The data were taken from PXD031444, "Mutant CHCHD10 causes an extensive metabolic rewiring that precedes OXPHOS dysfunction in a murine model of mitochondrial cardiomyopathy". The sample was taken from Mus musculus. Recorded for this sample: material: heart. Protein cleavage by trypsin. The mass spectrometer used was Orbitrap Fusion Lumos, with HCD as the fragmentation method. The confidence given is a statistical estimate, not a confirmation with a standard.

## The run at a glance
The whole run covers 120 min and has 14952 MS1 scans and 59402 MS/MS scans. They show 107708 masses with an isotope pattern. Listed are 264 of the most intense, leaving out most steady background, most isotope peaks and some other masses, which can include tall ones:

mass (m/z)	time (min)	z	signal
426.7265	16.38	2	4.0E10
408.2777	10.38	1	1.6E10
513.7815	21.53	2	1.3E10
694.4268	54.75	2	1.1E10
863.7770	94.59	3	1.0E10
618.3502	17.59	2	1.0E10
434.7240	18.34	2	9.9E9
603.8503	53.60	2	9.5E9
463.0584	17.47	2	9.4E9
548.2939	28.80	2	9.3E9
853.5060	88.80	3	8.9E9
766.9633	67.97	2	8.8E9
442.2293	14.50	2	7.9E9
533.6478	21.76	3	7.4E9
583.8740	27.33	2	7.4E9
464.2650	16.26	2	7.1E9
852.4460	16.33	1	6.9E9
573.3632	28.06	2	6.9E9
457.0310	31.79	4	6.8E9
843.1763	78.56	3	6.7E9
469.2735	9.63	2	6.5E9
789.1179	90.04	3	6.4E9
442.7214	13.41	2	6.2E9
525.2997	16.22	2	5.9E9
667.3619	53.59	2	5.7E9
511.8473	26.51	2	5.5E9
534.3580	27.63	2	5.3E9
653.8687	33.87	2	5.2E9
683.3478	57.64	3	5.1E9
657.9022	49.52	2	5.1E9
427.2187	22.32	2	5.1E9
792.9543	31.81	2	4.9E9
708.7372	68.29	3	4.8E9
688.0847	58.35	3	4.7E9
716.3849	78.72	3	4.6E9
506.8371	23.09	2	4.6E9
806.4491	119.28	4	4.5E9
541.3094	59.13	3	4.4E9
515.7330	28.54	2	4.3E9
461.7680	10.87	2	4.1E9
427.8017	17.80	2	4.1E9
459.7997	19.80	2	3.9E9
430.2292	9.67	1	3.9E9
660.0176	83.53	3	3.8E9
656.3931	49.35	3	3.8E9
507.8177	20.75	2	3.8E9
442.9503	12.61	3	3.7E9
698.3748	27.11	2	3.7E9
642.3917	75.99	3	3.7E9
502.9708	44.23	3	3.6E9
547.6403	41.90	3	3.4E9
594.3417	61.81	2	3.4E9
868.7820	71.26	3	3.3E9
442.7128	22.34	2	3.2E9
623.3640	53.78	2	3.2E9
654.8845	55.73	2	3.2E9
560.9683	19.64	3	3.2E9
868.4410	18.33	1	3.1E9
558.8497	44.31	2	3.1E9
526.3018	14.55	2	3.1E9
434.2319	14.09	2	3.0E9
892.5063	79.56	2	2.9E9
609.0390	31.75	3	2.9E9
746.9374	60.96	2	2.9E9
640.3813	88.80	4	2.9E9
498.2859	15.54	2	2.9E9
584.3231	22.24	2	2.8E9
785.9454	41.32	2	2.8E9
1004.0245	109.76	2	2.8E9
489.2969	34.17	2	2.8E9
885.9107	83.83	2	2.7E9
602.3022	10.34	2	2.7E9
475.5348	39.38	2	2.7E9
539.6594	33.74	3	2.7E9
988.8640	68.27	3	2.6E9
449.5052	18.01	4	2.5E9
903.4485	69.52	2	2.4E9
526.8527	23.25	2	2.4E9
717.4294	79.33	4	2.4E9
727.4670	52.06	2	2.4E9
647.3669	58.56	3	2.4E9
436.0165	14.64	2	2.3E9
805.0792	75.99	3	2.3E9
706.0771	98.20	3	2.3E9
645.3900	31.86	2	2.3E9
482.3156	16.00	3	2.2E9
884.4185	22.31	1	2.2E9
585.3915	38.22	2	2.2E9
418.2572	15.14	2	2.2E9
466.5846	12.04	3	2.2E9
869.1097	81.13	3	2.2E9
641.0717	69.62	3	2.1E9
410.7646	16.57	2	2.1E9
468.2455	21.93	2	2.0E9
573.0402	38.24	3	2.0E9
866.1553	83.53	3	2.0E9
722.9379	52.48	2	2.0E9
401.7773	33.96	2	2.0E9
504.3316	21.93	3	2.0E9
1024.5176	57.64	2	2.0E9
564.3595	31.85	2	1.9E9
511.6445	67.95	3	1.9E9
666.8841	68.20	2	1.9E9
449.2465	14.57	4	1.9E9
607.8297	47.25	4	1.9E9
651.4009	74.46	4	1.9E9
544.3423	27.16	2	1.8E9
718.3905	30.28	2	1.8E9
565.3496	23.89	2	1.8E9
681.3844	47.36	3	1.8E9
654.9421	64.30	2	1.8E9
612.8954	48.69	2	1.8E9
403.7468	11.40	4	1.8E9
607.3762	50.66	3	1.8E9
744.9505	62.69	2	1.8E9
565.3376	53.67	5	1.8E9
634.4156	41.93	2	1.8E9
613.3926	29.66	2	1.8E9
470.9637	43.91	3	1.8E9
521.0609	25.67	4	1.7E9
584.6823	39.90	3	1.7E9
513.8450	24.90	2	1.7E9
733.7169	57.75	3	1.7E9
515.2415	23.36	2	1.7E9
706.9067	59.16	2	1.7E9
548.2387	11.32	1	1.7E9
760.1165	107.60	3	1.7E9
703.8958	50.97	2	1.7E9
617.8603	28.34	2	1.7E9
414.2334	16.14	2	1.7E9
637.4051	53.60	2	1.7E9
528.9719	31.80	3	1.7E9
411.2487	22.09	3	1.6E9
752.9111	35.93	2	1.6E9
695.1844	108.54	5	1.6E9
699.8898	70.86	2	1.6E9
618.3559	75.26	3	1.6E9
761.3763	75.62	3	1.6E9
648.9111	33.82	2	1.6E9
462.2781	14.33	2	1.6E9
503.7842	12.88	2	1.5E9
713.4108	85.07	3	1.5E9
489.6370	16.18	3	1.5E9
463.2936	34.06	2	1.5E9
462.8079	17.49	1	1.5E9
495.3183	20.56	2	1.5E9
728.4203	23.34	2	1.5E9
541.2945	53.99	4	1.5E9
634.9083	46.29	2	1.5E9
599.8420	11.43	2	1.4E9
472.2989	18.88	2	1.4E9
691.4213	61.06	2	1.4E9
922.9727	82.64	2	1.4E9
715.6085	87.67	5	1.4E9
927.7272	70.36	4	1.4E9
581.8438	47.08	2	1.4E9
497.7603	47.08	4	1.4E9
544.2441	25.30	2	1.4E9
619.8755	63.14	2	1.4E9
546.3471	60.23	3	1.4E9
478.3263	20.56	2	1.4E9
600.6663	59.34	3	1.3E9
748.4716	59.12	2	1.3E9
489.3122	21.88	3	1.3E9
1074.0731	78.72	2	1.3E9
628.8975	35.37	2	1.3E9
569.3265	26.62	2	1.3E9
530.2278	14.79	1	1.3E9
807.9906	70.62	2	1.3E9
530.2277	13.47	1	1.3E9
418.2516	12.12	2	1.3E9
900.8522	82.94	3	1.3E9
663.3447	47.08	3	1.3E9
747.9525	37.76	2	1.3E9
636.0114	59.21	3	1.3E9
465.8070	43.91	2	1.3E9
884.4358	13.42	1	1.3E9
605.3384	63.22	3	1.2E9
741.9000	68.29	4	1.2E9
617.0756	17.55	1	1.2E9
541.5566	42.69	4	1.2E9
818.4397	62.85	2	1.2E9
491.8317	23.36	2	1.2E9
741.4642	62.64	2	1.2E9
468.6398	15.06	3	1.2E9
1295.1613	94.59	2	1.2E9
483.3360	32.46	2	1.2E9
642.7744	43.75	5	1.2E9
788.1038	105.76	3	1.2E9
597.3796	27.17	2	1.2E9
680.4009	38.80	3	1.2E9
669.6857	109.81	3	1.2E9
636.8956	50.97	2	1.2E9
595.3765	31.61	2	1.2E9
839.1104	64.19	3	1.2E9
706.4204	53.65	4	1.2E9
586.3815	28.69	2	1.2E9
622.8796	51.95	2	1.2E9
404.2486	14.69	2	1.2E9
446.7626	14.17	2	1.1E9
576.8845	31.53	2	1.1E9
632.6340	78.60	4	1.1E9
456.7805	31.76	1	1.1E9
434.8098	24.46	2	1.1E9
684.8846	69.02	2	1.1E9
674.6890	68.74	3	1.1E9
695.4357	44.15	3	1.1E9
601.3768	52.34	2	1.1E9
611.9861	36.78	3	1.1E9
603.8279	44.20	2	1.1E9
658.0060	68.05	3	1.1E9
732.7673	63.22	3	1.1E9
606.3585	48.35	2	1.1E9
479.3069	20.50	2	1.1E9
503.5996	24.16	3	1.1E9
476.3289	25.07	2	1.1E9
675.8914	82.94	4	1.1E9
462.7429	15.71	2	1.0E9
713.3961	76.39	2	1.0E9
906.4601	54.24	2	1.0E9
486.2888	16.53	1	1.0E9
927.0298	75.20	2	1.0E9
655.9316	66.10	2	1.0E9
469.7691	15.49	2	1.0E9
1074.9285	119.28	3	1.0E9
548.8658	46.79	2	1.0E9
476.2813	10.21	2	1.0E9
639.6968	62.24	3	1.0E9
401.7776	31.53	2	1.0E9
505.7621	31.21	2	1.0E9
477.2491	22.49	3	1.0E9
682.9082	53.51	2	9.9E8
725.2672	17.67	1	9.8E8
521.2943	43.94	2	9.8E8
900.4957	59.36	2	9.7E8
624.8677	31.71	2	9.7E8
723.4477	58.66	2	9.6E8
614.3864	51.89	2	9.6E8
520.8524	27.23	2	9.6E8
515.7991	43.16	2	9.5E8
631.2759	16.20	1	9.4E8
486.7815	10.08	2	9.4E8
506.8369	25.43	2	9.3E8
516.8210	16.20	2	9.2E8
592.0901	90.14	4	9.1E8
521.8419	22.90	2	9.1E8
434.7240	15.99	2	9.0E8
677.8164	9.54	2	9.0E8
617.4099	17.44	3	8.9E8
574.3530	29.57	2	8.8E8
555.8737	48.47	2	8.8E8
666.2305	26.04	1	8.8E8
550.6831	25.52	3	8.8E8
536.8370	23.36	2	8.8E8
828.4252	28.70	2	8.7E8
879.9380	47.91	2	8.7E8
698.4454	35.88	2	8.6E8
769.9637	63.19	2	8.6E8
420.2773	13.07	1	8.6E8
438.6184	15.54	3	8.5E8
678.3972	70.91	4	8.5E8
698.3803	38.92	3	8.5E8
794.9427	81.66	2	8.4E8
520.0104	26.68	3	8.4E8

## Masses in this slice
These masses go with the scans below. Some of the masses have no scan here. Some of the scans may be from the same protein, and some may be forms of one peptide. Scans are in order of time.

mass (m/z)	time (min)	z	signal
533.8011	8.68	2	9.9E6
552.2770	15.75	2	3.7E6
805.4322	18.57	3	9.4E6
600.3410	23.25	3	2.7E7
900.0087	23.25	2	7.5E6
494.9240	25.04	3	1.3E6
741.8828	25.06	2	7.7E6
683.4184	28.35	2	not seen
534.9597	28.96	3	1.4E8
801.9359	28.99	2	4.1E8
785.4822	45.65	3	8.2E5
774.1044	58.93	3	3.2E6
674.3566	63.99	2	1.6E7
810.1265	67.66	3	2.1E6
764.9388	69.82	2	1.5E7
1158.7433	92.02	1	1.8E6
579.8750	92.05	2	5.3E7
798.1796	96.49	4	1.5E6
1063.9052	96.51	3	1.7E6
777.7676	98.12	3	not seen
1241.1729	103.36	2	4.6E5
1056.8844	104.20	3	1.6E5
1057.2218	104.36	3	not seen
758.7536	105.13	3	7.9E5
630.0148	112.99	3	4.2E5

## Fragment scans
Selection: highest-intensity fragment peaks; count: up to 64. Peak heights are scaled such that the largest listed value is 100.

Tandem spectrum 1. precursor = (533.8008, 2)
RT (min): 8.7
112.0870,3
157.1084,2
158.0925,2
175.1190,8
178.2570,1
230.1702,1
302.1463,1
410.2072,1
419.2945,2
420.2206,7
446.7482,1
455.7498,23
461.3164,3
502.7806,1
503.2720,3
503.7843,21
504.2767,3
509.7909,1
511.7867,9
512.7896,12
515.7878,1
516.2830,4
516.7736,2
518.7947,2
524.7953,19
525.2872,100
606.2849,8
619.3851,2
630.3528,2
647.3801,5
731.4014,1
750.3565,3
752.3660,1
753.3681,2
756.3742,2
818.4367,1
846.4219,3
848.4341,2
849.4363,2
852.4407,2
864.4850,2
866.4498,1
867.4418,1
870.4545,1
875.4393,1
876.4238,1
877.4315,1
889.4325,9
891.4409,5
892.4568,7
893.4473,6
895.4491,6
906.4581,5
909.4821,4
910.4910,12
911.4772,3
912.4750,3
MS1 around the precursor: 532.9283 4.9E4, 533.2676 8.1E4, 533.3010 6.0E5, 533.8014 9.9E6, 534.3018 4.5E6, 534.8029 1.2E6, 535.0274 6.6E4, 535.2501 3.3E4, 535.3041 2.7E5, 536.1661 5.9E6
Shortlist:
1. [+304.2071]-RGETSGR: favoured
Peak labels:
112.0870 R-NH3 immonium
157.1084 y1-H2O
158.0925 y1-NH3
175.1190 y1
302.1463 y3-NH3
420.2206 y4
446.7482 b6++
461.3164 b1
524.7953 p-H2O++
525.2872 p-NH3++
606.2849 y6
619.3851 a3
630.3528 b3-NH3
647.3801 b3
731.4014 b4-NH3
818.4367 b5-NH3

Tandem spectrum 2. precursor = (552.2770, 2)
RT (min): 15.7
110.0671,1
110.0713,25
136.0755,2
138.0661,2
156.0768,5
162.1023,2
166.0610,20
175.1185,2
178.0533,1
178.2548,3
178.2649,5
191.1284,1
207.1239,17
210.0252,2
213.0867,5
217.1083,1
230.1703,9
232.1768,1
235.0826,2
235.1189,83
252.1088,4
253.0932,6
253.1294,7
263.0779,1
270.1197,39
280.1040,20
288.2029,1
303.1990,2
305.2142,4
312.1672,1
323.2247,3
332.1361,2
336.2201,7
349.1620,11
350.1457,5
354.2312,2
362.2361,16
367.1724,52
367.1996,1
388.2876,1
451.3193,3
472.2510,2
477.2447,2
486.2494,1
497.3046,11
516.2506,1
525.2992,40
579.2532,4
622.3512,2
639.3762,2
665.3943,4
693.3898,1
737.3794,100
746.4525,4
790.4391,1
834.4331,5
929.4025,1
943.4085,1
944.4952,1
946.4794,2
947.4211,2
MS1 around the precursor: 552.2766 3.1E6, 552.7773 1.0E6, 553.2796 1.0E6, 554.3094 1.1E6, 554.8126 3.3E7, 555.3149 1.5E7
Shortlist:
1. [+304.2071]-GYGEMSR: favoured
Peak labels:
136.0755 Y immonium
175.1185 y1
305.2142 cleaved tag
362.2361 b1
497.3046 a2
525.2992 b2
579.2532 y5

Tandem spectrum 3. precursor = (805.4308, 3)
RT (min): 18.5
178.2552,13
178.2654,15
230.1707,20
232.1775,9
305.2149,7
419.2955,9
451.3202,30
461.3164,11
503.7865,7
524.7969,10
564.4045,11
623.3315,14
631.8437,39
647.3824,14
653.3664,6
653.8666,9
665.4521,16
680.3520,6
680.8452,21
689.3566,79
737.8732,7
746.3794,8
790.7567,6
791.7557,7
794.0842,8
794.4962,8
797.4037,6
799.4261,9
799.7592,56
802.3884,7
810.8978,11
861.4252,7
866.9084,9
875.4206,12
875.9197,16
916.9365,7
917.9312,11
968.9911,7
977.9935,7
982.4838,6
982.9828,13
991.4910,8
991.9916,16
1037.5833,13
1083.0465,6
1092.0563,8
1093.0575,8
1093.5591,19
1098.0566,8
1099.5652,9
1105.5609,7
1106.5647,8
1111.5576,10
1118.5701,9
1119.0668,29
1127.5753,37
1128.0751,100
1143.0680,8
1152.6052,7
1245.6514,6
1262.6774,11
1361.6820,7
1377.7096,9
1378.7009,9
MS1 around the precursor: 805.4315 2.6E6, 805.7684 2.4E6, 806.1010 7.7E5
Shortlist:
1. [+304.2071]-RGETSGRVDDNEETIK[+304.2071]: secure
Peak labels:
305.2149 cleaved tag
451.3202 y1
461.3164 b1
524.7969 b7++
564.4045 y2
623.3315 b9-NH3++
631.8437 b9++
647.3824 b3
665.4521 y3
680.3520 b10-H2O++
680.8452 b10-NH3++
689.3566 b10++
746.3794 b11++
794.4962 y4
799.4261 p-H2O+++
799.7592 p-NH3+++
802.3884 b12-NH3++
810.8978 b12++
866.9084 b13-NH3++
875.4206 b13++
875.9197 b13++ M+1
916.9365 b14-H2O++
982.4838 b15++
982.9828 b15++ M+1
1037.5833 y6
1152.6052 y7
1245.6514 b9-NH3
1262.6774 b9
1377.7096 b10
1378.7009 b10 M+1

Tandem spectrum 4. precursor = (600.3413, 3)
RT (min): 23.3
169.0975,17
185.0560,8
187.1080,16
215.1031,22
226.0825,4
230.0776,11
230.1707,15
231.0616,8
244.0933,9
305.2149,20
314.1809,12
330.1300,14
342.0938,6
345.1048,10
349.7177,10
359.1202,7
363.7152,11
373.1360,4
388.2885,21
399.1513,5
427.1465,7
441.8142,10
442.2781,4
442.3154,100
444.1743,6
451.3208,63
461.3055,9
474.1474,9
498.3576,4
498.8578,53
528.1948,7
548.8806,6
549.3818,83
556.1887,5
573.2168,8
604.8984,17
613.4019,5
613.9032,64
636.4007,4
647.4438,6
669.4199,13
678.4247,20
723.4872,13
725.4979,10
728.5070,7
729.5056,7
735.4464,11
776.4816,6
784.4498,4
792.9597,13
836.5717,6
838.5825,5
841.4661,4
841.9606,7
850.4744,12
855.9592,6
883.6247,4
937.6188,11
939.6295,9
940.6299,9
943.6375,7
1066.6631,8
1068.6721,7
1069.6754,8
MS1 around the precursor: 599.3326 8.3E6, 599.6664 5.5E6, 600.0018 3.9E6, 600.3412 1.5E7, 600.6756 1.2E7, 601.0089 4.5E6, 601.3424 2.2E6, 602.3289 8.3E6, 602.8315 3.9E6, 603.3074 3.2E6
Shortlist:
1. VDDNEETIK[+304.2071]K[+304.2071]: secure
Peak labels:
187.1080 a2
215.1031 b2
226.0825 int(NE-H2O)
230.0776 int(DN)
231.0616 int(DD)
244.0933 int(NE)
305.2149 cleaved tag
330.1300 b3
345.1048 int(DDN)
359.1202 int(DNE)
373.1360 int(NEE)
427.1465 b4-NH3
442.3154 y2++
444.1743 b4
451.3208 y1
474.1474 int(DDNE)
498.8578 y3++
549.3818 y4++
556.1887 b5-NH3
573.2168 b5
604.8984 y5-H2O++
613.9032 y5++
647.4438 int(TIK[+304.2071])
669.4199 y6-H2O++
678.4247 y6++
735.4464 y7++
776.4816 int(ETIK[+304.2071])
784.4498 y8-NH3++
792.9597 y8++
841.4661 y9-H2O++
841.9606 y9-NH3++
850.4744 y9++
883.6247 y2

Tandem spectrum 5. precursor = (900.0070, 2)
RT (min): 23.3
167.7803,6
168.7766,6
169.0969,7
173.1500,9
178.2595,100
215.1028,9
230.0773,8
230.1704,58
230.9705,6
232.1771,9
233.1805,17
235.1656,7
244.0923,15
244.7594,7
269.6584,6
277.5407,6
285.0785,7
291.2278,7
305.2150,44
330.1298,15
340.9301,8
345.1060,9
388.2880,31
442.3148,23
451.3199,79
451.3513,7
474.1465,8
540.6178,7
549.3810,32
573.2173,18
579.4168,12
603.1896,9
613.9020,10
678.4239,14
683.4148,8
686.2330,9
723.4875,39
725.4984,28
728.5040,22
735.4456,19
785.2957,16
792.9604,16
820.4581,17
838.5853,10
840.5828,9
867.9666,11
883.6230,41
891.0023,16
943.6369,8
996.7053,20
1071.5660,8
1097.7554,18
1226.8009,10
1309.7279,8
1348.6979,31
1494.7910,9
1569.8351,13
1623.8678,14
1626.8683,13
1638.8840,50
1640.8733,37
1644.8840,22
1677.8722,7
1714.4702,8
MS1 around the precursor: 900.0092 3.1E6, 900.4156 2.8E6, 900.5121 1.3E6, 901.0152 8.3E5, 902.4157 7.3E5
Same neutral mass as scan 4, at another charge and at about the same time. Shared peaks include scan 4's b3, b5, y1, y2, y5++, y6++, y7++ and y8++.
Shortlist:
1. VDDNEETIK[+304.2071]K[+304.2071]: secure
Peak labels:
215.1028 b2
305.2150 cleaved tag
330.1298 b3
345.1060 int(DDN)
451.3199 y1
474.1465 int(DDNE)
573.2173 b5
613.9020 y5++
678.4239 y6++
735.4456 y7++
785.2957 b7-H2O
792.9604 y8++
883.6230 y2
891.0023 p-H2O++
996.7053 y3
1097.7554 y4
1226.8009 y5
1348.6979 b9

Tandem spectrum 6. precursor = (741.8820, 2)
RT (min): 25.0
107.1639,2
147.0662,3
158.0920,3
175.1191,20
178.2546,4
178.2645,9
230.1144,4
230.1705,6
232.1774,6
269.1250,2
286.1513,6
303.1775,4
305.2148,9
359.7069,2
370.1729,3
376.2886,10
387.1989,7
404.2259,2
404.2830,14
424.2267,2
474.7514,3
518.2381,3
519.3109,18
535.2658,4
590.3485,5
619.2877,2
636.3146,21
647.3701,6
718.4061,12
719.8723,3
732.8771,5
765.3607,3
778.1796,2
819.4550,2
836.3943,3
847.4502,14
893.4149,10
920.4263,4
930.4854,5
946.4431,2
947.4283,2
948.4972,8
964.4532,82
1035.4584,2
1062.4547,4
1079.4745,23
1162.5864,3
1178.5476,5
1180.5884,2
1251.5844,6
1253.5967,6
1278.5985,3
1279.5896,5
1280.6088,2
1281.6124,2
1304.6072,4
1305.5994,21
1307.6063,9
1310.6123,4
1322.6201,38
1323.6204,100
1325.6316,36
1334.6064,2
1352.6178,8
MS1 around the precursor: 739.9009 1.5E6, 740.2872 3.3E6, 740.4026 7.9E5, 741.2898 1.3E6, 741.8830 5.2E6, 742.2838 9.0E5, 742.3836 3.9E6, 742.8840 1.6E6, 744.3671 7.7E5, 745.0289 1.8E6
Shortlist:
1. [+304.2071]-VDAGAETMTQR: secure
Peak labels:
158.0920 y1-NH3
175.1191 y1
230.1144 int(TQ)
286.1513 y2-NH3
303.1775 y2
305.2148 cleaved tag
376.2886 a1
387.1989 y3-NH3
404.2259 y3
404.2830 b1
518.2381 y4-NH3
519.3109 b2
535.2658 y4
590.3485 b3
619.2877 y5-NH3
636.3146 y5
647.3701 b4
718.4061 b5
732.8771 p-H2O++
765.3607 y6
819.4550 a6
836.3943 y7
847.4502 b6
893.4149 y8
930.4854 b7-H2O
946.4431 y9-H2O
947.4283 y9-NH3
948.4972 b7
964.4532 y9
1062.4547 y10-NH3
1079.4745 y10
1180.5884 b9

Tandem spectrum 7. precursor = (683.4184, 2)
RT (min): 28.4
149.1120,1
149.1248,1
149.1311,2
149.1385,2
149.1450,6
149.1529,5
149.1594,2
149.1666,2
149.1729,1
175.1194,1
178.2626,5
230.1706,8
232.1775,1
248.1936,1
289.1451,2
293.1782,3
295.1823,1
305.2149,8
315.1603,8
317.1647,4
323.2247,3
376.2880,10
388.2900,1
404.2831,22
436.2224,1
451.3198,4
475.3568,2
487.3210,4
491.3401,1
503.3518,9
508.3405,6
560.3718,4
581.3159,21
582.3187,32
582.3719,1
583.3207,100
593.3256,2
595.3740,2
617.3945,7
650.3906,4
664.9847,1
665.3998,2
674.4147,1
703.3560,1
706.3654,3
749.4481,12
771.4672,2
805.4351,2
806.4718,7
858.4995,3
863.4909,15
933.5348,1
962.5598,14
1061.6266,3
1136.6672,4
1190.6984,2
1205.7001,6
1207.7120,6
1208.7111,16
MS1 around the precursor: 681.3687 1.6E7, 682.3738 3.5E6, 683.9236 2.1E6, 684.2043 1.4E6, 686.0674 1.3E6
Shortlist:
1. [+304.2071]-VVGGPGSGK[+304.2071]: secure
Peak labels:
305.2149 cleaved tag
376.2880 a1
404.2831 b1
451.3198 y1
475.3568 a2
503.3518 b2
508.3405 y2
560.3718 b3
595.3740 y3
617.3945 b4
674.4147 p-H2O++
749.4481 y5
771.4672 b6
806.4718 y6
858.4995 b7
863.4909 y7
962.5598 y8

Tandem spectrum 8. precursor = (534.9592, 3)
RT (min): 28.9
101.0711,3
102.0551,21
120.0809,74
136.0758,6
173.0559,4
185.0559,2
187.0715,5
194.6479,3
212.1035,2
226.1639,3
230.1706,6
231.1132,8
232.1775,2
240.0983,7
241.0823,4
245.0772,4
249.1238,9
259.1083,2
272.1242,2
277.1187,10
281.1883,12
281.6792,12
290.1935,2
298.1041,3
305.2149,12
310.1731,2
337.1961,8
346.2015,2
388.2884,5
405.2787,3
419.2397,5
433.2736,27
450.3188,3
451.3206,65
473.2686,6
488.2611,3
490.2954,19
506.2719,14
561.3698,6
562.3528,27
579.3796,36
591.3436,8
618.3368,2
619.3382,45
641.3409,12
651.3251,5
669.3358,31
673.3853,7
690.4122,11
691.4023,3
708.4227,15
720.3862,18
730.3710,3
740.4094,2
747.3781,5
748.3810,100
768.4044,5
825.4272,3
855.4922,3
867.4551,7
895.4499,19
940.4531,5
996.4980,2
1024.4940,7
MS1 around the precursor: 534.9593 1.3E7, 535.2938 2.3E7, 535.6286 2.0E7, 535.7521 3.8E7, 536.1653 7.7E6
Shortlist:
1. [+304.2071]-QGEEFEQK[+304.2071]: secure
Peak labels:
101.0711 Q immonium
102.0551 E immonium
120.0809 F immonium
187.0715 int(GE)
226.1639 y1++
249.1238 int(EF-CO)
259.1083 int(EF-H2O)
277.1187 int(EF)
281.6792 y2-NH3++
290.1935 y2++
305.2149 cleaved tag
346.2015 y3-NH3++
405.2787 a1
419.2397 y4-H2O++
433.2736 b1
451.3206 y1
473.2686 b2-NH3
490.2954 b2
561.3698 y2-H2O
562.3528 y2-NH3
579.3796 y2
591.3436 a3
619.3382 b3
690.4122 y3-H2O
691.4023 y3-NH3
708.4227 y3
720.3862 a4
730.3710 b4-H2O
748.3810 b4
855.4922 y4
867.4551 a5
895.4499 b5
996.4980 a6
1024.4940 b6

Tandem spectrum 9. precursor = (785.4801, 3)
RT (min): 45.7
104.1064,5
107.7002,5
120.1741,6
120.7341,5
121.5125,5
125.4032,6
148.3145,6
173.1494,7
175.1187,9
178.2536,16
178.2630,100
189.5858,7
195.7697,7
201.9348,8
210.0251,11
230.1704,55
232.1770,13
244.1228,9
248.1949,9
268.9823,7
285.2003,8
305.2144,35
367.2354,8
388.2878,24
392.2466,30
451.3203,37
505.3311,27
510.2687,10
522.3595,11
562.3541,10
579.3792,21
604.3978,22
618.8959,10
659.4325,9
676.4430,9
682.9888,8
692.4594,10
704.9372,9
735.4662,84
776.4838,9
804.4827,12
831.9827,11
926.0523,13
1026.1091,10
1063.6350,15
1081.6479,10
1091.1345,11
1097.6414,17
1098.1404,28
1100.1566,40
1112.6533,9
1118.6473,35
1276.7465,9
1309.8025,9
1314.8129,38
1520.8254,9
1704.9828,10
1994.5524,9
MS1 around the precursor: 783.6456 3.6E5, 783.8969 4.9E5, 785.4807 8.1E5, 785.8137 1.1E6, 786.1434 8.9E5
Shortlist:
1. [+304.2071]-SIVAEK[+304.2071]PSNQLQK[+304.2071]: secure
Peak labels:
305.2144 cleaved tag
392.2466 b1
451.3203 y1
505.3311 b2
562.3541 y2-NH3
579.3792 y2
604.3978 b3
618.8959 b6++
692.4594 y3
776.4838 a5
804.4827 b5
831.9827 b10++
1118.6473 y7

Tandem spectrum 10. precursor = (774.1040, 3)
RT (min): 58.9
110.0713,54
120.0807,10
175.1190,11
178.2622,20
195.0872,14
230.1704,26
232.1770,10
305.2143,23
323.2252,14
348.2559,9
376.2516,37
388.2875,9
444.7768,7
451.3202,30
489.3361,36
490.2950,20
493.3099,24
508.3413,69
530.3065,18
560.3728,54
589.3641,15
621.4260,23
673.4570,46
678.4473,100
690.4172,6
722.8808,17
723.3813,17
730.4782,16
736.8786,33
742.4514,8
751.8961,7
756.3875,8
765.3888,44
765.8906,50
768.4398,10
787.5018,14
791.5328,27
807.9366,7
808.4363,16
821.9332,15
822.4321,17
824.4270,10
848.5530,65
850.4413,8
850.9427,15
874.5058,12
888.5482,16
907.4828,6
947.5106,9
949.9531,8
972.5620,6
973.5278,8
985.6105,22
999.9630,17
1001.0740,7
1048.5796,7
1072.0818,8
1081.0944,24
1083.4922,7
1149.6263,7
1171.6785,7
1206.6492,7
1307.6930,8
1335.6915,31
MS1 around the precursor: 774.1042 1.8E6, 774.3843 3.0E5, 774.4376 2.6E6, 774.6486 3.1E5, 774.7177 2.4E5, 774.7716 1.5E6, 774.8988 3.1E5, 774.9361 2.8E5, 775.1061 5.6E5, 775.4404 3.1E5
Shortlist:
1. [+304.2071]-ALALGGTC[+57.0215]TGEHGIGLGK[+304.2071]: secure
Peak labels:
110.0713 H immonium
195.0872 int(HG)
305.2143 cleaved tag
348.2559 a1
376.2516 b1
451.3202 y1
489.3361 b2
493.3099 y7++
508.3413 y2
560.3728 b3
621.4260 y3
673.4570 b4
678.4473 y4
730.4782 b5
736.8786 b12++
756.3875 b13-H2O++
765.3888 b13++
765.8906 b13++ M+1
787.5018 b6
791.5328 y5
821.9332 b14++
822.4321 b14++ M+1
824.4270 y14++
848.5530 y6
850.4413 b15++
850.9427 b15++ M+1
888.5482 b7
907.4828 y16-H2O++
985.6105 y7
1048.5796 b8
1149.6263 b9
1171.6785 y9
1206.6492 b10
1307.6930 a11
1335.6915 b11

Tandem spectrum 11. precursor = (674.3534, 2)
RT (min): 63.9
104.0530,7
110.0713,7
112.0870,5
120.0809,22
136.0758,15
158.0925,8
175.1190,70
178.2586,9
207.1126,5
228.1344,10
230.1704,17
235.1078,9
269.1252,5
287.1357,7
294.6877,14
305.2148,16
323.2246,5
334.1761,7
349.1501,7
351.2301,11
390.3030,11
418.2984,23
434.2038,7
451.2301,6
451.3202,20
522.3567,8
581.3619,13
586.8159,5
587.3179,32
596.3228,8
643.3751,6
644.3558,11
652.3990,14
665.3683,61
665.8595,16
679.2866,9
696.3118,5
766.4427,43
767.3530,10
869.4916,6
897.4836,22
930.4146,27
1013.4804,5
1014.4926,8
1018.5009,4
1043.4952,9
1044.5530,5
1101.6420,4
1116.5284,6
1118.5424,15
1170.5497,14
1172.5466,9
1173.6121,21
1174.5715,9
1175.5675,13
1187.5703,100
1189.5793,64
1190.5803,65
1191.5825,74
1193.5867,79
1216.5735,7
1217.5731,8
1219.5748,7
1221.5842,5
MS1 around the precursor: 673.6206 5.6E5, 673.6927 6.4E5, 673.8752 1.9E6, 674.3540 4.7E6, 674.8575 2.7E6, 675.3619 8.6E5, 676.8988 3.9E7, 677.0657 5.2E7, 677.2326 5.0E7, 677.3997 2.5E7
Shortlist:
1. [+304.2071]-LYANMFER: probable
Peak labels:
104.0530 M immonium
112.0870 R-NH3 immonium
120.0809 F immonium
136.0758 Y immonium
158.0925 y1-NH3
175.1190 y1
287.1357 y2-NH3
305.2148 cleaved tag
349.1501 int(YAN)
390.3030 a1
418.2984 b1
434.2038 y3-NH3
451.2301 y3
581.3619 b2
652.3990 b3
679.2866 y5-NH3
696.3118 y5
766.4427 b4
767.3530 y6
869.4916 a5
897.4836 b5
930.4146 y7
1044.5530 b6

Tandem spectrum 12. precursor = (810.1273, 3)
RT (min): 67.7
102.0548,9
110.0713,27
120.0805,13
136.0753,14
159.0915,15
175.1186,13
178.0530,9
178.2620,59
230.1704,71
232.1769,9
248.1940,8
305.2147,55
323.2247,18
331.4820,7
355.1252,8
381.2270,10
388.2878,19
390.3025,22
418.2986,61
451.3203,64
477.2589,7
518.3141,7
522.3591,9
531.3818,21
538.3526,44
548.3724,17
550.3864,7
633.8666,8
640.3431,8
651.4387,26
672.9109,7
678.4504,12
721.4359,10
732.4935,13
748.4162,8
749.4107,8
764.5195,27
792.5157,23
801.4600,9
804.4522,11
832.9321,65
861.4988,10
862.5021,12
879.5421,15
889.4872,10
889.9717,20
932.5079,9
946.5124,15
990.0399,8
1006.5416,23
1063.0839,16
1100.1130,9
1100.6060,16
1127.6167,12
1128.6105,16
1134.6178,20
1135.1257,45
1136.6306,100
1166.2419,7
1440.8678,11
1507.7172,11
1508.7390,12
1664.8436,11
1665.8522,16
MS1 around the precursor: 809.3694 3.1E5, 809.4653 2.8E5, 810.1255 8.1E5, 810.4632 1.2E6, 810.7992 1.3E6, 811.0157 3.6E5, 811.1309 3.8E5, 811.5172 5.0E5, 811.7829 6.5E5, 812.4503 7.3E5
Shortlist:
1. [+304.2071]-ILFSNREEQQDILSK[+304.2071]: secure
Peak labels:
102.0548 E immonium
120.0805 F immonium
305.2147 cleaved tag
390.3025 a1
418.2986 b1
451.3203 y1
518.3141 b6++
531.3818 b2
538.3526 y2
651.4387 y3
678.4504 b3
764.5195 y4
804.4522 p-NH3+++
832.9321 b11++
862.5021 b5-NH3
1664.8436 b11
1665.8522 b11 M+1

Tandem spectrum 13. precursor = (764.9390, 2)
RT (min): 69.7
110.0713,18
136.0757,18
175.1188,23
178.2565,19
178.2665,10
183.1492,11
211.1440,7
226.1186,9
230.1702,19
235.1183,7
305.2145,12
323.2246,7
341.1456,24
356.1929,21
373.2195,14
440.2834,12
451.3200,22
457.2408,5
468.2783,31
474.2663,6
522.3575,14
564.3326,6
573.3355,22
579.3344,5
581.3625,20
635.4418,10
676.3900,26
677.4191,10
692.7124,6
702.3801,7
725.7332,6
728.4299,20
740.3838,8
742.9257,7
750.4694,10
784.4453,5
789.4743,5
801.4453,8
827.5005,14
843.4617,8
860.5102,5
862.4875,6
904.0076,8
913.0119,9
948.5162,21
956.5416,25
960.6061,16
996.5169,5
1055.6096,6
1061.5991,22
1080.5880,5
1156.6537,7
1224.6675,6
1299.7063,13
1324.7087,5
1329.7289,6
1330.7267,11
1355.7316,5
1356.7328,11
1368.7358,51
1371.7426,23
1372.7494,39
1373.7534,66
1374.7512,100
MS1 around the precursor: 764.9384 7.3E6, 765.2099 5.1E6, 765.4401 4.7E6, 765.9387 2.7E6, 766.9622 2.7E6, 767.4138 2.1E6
Shortlist:
1. [+304.2071]-YIFVEVTPTR: secure
Peak labels:
136.0757 Y immonium
175.1188 y1
305.2145 cleaved tag
356.1929 y3-NH3
373.2195 y3
440.2834 a1
457.2408 y4-NH3
468.2783 b1
474.2663 y4
573.3355 y5
581.3625 b2
702.3801 y6
728.4299 b3
801.4453 y7
827.5005 b4
948.5162 y8
956.5416 b5
1055.6096 b6
1061.5991 y9
1156.6537 b7

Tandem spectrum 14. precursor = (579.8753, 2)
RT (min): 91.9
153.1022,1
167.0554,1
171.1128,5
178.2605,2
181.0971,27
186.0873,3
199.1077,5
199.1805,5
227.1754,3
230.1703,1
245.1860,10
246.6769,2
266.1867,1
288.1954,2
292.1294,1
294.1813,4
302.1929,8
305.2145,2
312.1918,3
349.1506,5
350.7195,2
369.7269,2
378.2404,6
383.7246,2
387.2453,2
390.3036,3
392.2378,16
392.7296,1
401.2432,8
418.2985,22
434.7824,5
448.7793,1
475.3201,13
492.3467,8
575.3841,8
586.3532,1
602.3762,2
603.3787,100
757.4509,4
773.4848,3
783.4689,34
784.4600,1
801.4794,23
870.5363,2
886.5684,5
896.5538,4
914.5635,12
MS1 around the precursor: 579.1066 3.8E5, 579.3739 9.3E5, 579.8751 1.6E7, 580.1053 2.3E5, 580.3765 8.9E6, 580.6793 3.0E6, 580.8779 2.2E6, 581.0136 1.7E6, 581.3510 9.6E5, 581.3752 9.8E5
Shortlist:
1. [+304.2071]-IGQPTLLL: secure
Peak labels:
171.1128 int(PT-CO)
181.0971 int(PT-H2O)
186.0873 int(GQ)
199.1077 int(PT)
227.1754 y2-H2O
245.1860 y2
294.1813 int(PTL-H2O)
305.2145 cleaved tag
312.1918 int(PTL)
390.3036 a1
418.2985 b1
475.3201 b2
575.3841 a3
586.3532 b3-NH3
603.3787 b3
773.4848 a5
783.4689 b5-H2O
784.4600 b5-NH3
801.4794 b5
886.5684 a6
896.5538 b6-H2O
914.5635 b6

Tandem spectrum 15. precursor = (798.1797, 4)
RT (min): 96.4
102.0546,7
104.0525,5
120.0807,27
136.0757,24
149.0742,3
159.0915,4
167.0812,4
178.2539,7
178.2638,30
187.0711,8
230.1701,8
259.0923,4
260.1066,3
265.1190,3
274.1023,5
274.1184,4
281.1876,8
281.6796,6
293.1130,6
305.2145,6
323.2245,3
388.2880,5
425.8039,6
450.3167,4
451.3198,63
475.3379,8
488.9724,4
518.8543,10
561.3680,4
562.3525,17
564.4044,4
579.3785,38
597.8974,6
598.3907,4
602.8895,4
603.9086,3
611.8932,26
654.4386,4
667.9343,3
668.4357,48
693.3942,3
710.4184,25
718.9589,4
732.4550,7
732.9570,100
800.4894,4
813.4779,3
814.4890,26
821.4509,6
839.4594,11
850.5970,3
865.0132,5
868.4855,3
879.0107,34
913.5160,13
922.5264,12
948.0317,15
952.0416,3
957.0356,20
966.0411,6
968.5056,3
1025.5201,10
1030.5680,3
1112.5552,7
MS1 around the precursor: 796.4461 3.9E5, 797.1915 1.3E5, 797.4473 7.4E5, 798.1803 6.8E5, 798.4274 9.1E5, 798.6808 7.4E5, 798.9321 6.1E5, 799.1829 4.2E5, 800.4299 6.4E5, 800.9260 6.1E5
Shortlist:
1. [+304.2071]-K[+304.2071]IVSWLEYESSFSGEEMQK[+304.2071]: secure
Peak labels:
102.0546 E immonium
104.0525 M immonium
120.0807 F immonium
136.0757 Y immonium
159.0915 W immonium
187.0711 int(GE)
259.0923 int(EE)
260.1066 int(MQ)
265.1190 int(EY-CO)
274.1023 int(SGE)
274.1184 int(SW)
281.6796 y2-NH3++
293.1130 int(EY)
305.2145 cleaved tag
425.8039 b2++
451.3198 y1
475.3379 b3++
518.8543 b4++
561.3680 y2-H2O
562.3525 y2-NH3
579.3785 y2
602.8895 b5-H2O++
611.8932 b5++
668.4357 b6++
693.3942 y3-NH3
710.4184 y3
732.9570 b7++
814.4890 b8++
821.4509 y4-H2O
839.4594 y4
850.5970 b2
879.0107 b9++
913.5160 b10-H2O++
922.5264 b10++
957.0356 b11-H2O++
966.0411 b11++
968.5056 y5
1025.5201 y6
1030.5680 b12-H2O++
1112.5552 y7

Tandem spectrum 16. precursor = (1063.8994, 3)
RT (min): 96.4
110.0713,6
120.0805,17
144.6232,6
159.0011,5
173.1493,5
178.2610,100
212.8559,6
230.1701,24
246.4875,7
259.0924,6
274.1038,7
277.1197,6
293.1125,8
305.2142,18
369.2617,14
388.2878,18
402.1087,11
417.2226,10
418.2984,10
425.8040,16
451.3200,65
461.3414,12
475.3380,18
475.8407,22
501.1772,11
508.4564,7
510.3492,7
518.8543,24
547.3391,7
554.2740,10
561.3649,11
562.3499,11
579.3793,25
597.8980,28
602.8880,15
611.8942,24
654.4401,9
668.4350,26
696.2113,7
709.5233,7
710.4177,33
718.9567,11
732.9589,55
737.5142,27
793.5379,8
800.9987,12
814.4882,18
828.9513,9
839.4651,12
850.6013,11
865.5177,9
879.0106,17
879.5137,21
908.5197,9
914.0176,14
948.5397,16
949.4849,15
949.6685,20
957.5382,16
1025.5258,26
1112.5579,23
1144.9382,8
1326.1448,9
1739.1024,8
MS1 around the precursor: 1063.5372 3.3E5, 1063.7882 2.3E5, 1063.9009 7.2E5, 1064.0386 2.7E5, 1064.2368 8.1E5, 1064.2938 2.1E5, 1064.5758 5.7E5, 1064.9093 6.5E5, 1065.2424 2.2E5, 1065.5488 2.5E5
Same neutral mass as scan 15, at another charge and at about the same time. Recurring here: that scan's b8++, b9++, y1, y2, y3, y4, y6 and y7.
Shortlist:
1. [+304.2071]-K[+304.2071]IVSWLEYESSFSGEEMQK[+304.2071]: probable
Peak labels:
120.0805 F immonium
259.0924 int(EE)
274.1038 int(SGE)
293.1125 int(EY)
305.2142 cleaved tag
369.2617 b1++
425.8040 b2++
451.3200 y1
475.3380 b3++
518.8543 b4++
561.3649 y2-H2O
562.3499 y2-NH3
579.3793 y2
602.8880 b5-H2O++
611.8942 b5++
668.4350 b6++
709.5233 a1
710.4177 y3
732.9589 b7++
737.5142 b1
814.4882 b8++
839.4651 y4
850.6013 b2
879.0106 b9++
879.5137 b9++ M+1
914.0176 b10-NH3++
949.6685 b3
1025.5258 y6
1112.5579 y7

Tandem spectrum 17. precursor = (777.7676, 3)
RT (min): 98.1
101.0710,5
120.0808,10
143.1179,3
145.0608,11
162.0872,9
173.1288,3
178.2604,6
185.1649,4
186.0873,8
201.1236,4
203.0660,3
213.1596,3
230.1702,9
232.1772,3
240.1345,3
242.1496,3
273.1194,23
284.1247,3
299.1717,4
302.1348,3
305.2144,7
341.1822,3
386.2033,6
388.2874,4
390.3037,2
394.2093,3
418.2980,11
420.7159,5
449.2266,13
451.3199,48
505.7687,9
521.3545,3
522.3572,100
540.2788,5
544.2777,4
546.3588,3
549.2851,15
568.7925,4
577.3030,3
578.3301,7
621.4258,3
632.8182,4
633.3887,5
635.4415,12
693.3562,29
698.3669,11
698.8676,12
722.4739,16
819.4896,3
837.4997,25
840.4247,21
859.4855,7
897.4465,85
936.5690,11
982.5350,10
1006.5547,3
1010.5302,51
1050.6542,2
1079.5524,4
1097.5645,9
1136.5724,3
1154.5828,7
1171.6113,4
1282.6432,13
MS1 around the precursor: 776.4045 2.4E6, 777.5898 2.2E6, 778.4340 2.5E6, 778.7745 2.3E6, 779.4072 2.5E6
Shortlist:
1. [+304.2071]-LC[+57.0215]DFGISGQLVDSIAK[+304.2071]: secure
Peak labels:
101.0710 Q immonium
120.0808 F immonium
145.0608 int(SG)
173.1288 int(IS-CO)
185.1649 int(LV-CO)
186.0873 int(GQ)
201.1236 int(IS)
203.0660 int(DS)
213.1596 int(LV)
242.1496 int(QL)
273.1194 int(SGQ)
284.1247 int(VDS-H2O)
299.1717 int(GQL)
302.1348 int(VDS)
305.2144 cleaved tag
386.2033 int(ISGQ)
390.3037 a1
418.2980 b1
451.3199 y1
522.3572 y2
578.3301 b2
635.4415 y3
693.3562 b3
722.4739 y4
819.4896 y5-H2O
837.4997 y5
840.4247 b4
897.4465 b5
936.5690 y6
982.5350 a6
1010.5302 b6
1079.5524 b7-H2O
1097.5645 b7
1136.5724 b8-H2O
1154.5828 b8
1282.6432 b9
Another precursor seems to contribute: [+304.2071]-LQSPEFQSLFTEGLK[+304.2071]/3 at m/z 778.11, with b2 546.3588, y3 621.4258, b3 633.3887, b5 859.4855, b6 1006.5547

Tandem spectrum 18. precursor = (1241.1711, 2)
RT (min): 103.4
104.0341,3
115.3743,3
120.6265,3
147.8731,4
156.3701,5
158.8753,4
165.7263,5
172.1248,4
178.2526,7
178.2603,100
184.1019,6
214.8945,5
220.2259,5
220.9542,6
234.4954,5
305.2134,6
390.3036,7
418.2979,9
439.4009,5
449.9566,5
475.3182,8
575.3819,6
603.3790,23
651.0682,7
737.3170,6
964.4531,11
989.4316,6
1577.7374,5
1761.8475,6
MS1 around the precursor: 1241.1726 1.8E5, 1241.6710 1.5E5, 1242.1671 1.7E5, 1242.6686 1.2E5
Relative to scan 14, this peptide measures about 1322.59 Da heavier. Shared peaks include scan 14's b1, b2 and b3.
Shortlist:
1. [+304.2071]-IGQPTLLLYVDAGAETMTQR: uncertain
Peak labels:
305.2134 cleaved tag
390.3036 a1
418.2979 b1
475.3182 b2
575.3819 a3
603.3790 b3
964.4531 y9

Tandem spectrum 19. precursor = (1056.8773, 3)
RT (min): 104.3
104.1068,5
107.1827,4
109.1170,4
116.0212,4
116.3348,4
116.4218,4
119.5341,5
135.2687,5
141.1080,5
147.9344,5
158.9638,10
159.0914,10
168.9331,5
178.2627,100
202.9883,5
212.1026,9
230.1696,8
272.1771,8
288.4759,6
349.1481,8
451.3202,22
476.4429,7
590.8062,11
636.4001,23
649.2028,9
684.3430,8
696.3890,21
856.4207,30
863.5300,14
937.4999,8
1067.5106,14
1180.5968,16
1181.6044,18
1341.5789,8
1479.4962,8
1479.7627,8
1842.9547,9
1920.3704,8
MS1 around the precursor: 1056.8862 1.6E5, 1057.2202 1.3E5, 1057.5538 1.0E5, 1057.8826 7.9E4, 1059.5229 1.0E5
Shortlist:
1. [+304.2071]-DYIC[+57.0215]PNIWLEYGQYSVGGIGQK[+304.2071]: probable
Peak labels:
159.0914 W immonium
349.1481 int(YGQ)
451.3202 y1
636.4001 y3
696.3890 b3
856.4207 b4
863.5300 y6
1067.5106 b6
1180.5968 b7
1181.6044 b7 M+1
1479.7627 b9

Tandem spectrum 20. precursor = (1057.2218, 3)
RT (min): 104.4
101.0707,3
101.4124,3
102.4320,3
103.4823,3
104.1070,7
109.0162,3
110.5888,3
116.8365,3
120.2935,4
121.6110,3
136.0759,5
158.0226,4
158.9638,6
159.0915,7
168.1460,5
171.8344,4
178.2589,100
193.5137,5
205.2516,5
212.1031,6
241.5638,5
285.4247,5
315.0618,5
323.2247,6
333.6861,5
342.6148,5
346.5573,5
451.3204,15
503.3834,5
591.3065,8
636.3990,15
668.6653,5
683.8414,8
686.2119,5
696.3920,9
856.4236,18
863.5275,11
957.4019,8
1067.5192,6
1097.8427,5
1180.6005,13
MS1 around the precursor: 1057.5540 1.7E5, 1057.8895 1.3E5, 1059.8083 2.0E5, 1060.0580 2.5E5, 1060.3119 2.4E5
Shortlist:
1. [+304.2071]-DYIC[+57.0215]PNIWLEYGQYSVGGIGQK[+304.2071] picked at isotope +1: probable
Peak labels:
101.0707 Q immonium
136.0759 Y immonium
159.0915 W immonium
451.3204 y1
636.3990 y3
696.3920 b3
856.4236 b4
863.5275 y6
1067.5192 b6
1180.6005 b7

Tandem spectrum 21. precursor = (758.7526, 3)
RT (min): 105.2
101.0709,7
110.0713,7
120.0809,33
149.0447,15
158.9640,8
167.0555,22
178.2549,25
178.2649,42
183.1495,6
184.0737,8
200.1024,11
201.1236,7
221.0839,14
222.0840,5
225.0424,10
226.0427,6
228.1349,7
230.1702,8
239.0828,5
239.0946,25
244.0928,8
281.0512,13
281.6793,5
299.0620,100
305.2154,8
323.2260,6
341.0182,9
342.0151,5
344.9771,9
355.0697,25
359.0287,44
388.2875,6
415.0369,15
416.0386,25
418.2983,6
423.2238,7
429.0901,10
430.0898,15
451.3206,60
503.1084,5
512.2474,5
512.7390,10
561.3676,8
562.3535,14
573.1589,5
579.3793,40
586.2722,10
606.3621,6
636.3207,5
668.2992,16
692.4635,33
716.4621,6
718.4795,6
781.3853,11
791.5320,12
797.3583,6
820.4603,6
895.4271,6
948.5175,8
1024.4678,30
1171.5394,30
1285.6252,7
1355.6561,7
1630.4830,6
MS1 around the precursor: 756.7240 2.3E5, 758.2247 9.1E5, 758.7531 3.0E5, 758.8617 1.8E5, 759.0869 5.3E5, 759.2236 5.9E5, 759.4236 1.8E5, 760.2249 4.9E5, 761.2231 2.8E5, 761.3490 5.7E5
Shortlist:
1. DLSSHQLNEFLAQVLQK[+304.2071]: secure
Peak labels:
101.0709 Q immonium
110.0713 H immonium
120.0809 F immonium
201.1236 a2
281.6793 y2-NH3++
305.2154 cleaved tag
451.3206 y1
512.7390 b9++
561.3676 y2-H2O
562.3535 y2-NH3
579.3793 y2
586.2722 b10++
668.2992 b6
692.4635 y3
781.3853 b7
791.5320 y4
895.4271 b8
1024.4678 b9
1171.5394 b10
1355.6561 b12

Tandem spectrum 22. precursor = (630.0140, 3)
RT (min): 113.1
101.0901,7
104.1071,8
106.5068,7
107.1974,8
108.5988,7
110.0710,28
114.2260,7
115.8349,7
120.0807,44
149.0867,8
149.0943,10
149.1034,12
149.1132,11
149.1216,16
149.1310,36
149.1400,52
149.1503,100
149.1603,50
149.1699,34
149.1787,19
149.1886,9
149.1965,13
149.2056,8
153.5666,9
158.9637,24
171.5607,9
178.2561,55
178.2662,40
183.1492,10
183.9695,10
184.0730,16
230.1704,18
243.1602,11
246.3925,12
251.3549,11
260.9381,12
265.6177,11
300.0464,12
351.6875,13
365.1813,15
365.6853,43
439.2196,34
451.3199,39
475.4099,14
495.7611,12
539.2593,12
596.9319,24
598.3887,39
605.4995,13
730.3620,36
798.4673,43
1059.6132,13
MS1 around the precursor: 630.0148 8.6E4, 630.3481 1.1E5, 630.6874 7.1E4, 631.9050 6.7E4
Shortlist: unknown

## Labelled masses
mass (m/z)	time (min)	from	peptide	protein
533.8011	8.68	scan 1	[+304.2071]-RGETSGR (uncertain)	Ak1, if the peptide is right
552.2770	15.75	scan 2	[+304.2071]-GYGEMSR (uncertain)	Timm21, if the peptide is right
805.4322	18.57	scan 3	[+304.2071]-RGETSGRVDDNEETIK[+304.2071]	Ak1
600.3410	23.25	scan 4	VDDNEETIK[+304.2071]K[+304.2071]	Ak1
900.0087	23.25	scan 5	VDDNEETIK[+304.2071]K[+304.2071]	Ak1
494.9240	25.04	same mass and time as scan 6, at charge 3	[+304.2071]-VDAGAETMTQR	Ak1
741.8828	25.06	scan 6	[+304.2071]-VDAGAETMTQR	Ak1
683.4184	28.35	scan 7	[+304.2071]-VVGGPGSGK[+304.2071]	Ak1
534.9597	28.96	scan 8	[+304.2071]-QGEEFEQK[+304.2071]	Ak1
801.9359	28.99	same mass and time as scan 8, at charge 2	[+304.2071]-QGEEFEQK[+304.2071]	Ak1
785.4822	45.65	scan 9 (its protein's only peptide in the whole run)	[+304.2071]-SIVAEK[+304.2071]PSNQLQK[+304.2071]	Eepd1 (rests on one peptide)
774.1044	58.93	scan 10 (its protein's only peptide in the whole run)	[+304.2071]-ALALGGTC[+57.0215]TGEHGIGLGK[+304.2071]	Ldhd (rests on one peptide)
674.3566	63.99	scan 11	[+304.2071]-LYANMFER	Fkbp4
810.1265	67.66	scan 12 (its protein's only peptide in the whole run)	[+304.2071]-ILFSNREEQQDILSK[+304.2071]	Gak (rests on one peptide)
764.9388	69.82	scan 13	[+304.2071]-YIFVEVTPTR	Timm21
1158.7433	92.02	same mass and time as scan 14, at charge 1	[+304.2071]-IGQPTLLL	Ak1
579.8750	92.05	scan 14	[+304.2071]-IGQPTLLL	Ak1
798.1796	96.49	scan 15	[+304.2071]-K[+304.2071]IVSWLEYESSFSGEEMQK[+304.2071]	Fkbp4
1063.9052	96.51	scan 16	[+304.2071]-K[+304.2071]IVSWLEYESSFSGEEMQK[+304.2071]	Fkbp4
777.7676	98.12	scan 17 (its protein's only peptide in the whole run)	[+304.2071]-LC[+57.0215]DFGISGQLVDSIAK[+304.2071]	Map2k4 (rests on one peptide)
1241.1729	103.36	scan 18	[+304.2071]-IGQPTLLLYVDAGAETMTQR (uncertain)	Ak1, if the peptide is right
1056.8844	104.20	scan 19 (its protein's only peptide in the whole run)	[+304.2071]-DYIC[+57.0215]PNIWLEYGQYSVGGIGQK[+304.2071]	Sart3 (rests on one peptide)
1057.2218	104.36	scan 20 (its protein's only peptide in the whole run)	[+304.2071]-DYIC[+57.0215]PNIWLEYGQYSVGGIGQK[+304.2071] picked at isotope +1	Sart3 (rests on one peptide)
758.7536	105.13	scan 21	DLSSHQLNEFLAQVLQK[+304.2071]	Lta4h
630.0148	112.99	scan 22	no label	-

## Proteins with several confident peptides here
- Scans 3, 4, 5, 6, 7, 8 and 14: 6 peptides of Adenylate kinase isoenzyme 1 (Ak1, Q9R0Y5). These scans cover residues 13-21, 101-116, 118-128 and 132-148 of its 194 residues. Scans 1 and 18 may belong here too.
- Scans 11, 15 and 16: 2 peptides of Peptidyl-prolyl cis-trans isomerase FKBP4 (Fkbp4, P30416). These scans cover residues 295-313 and 410-417 of its 458 residues.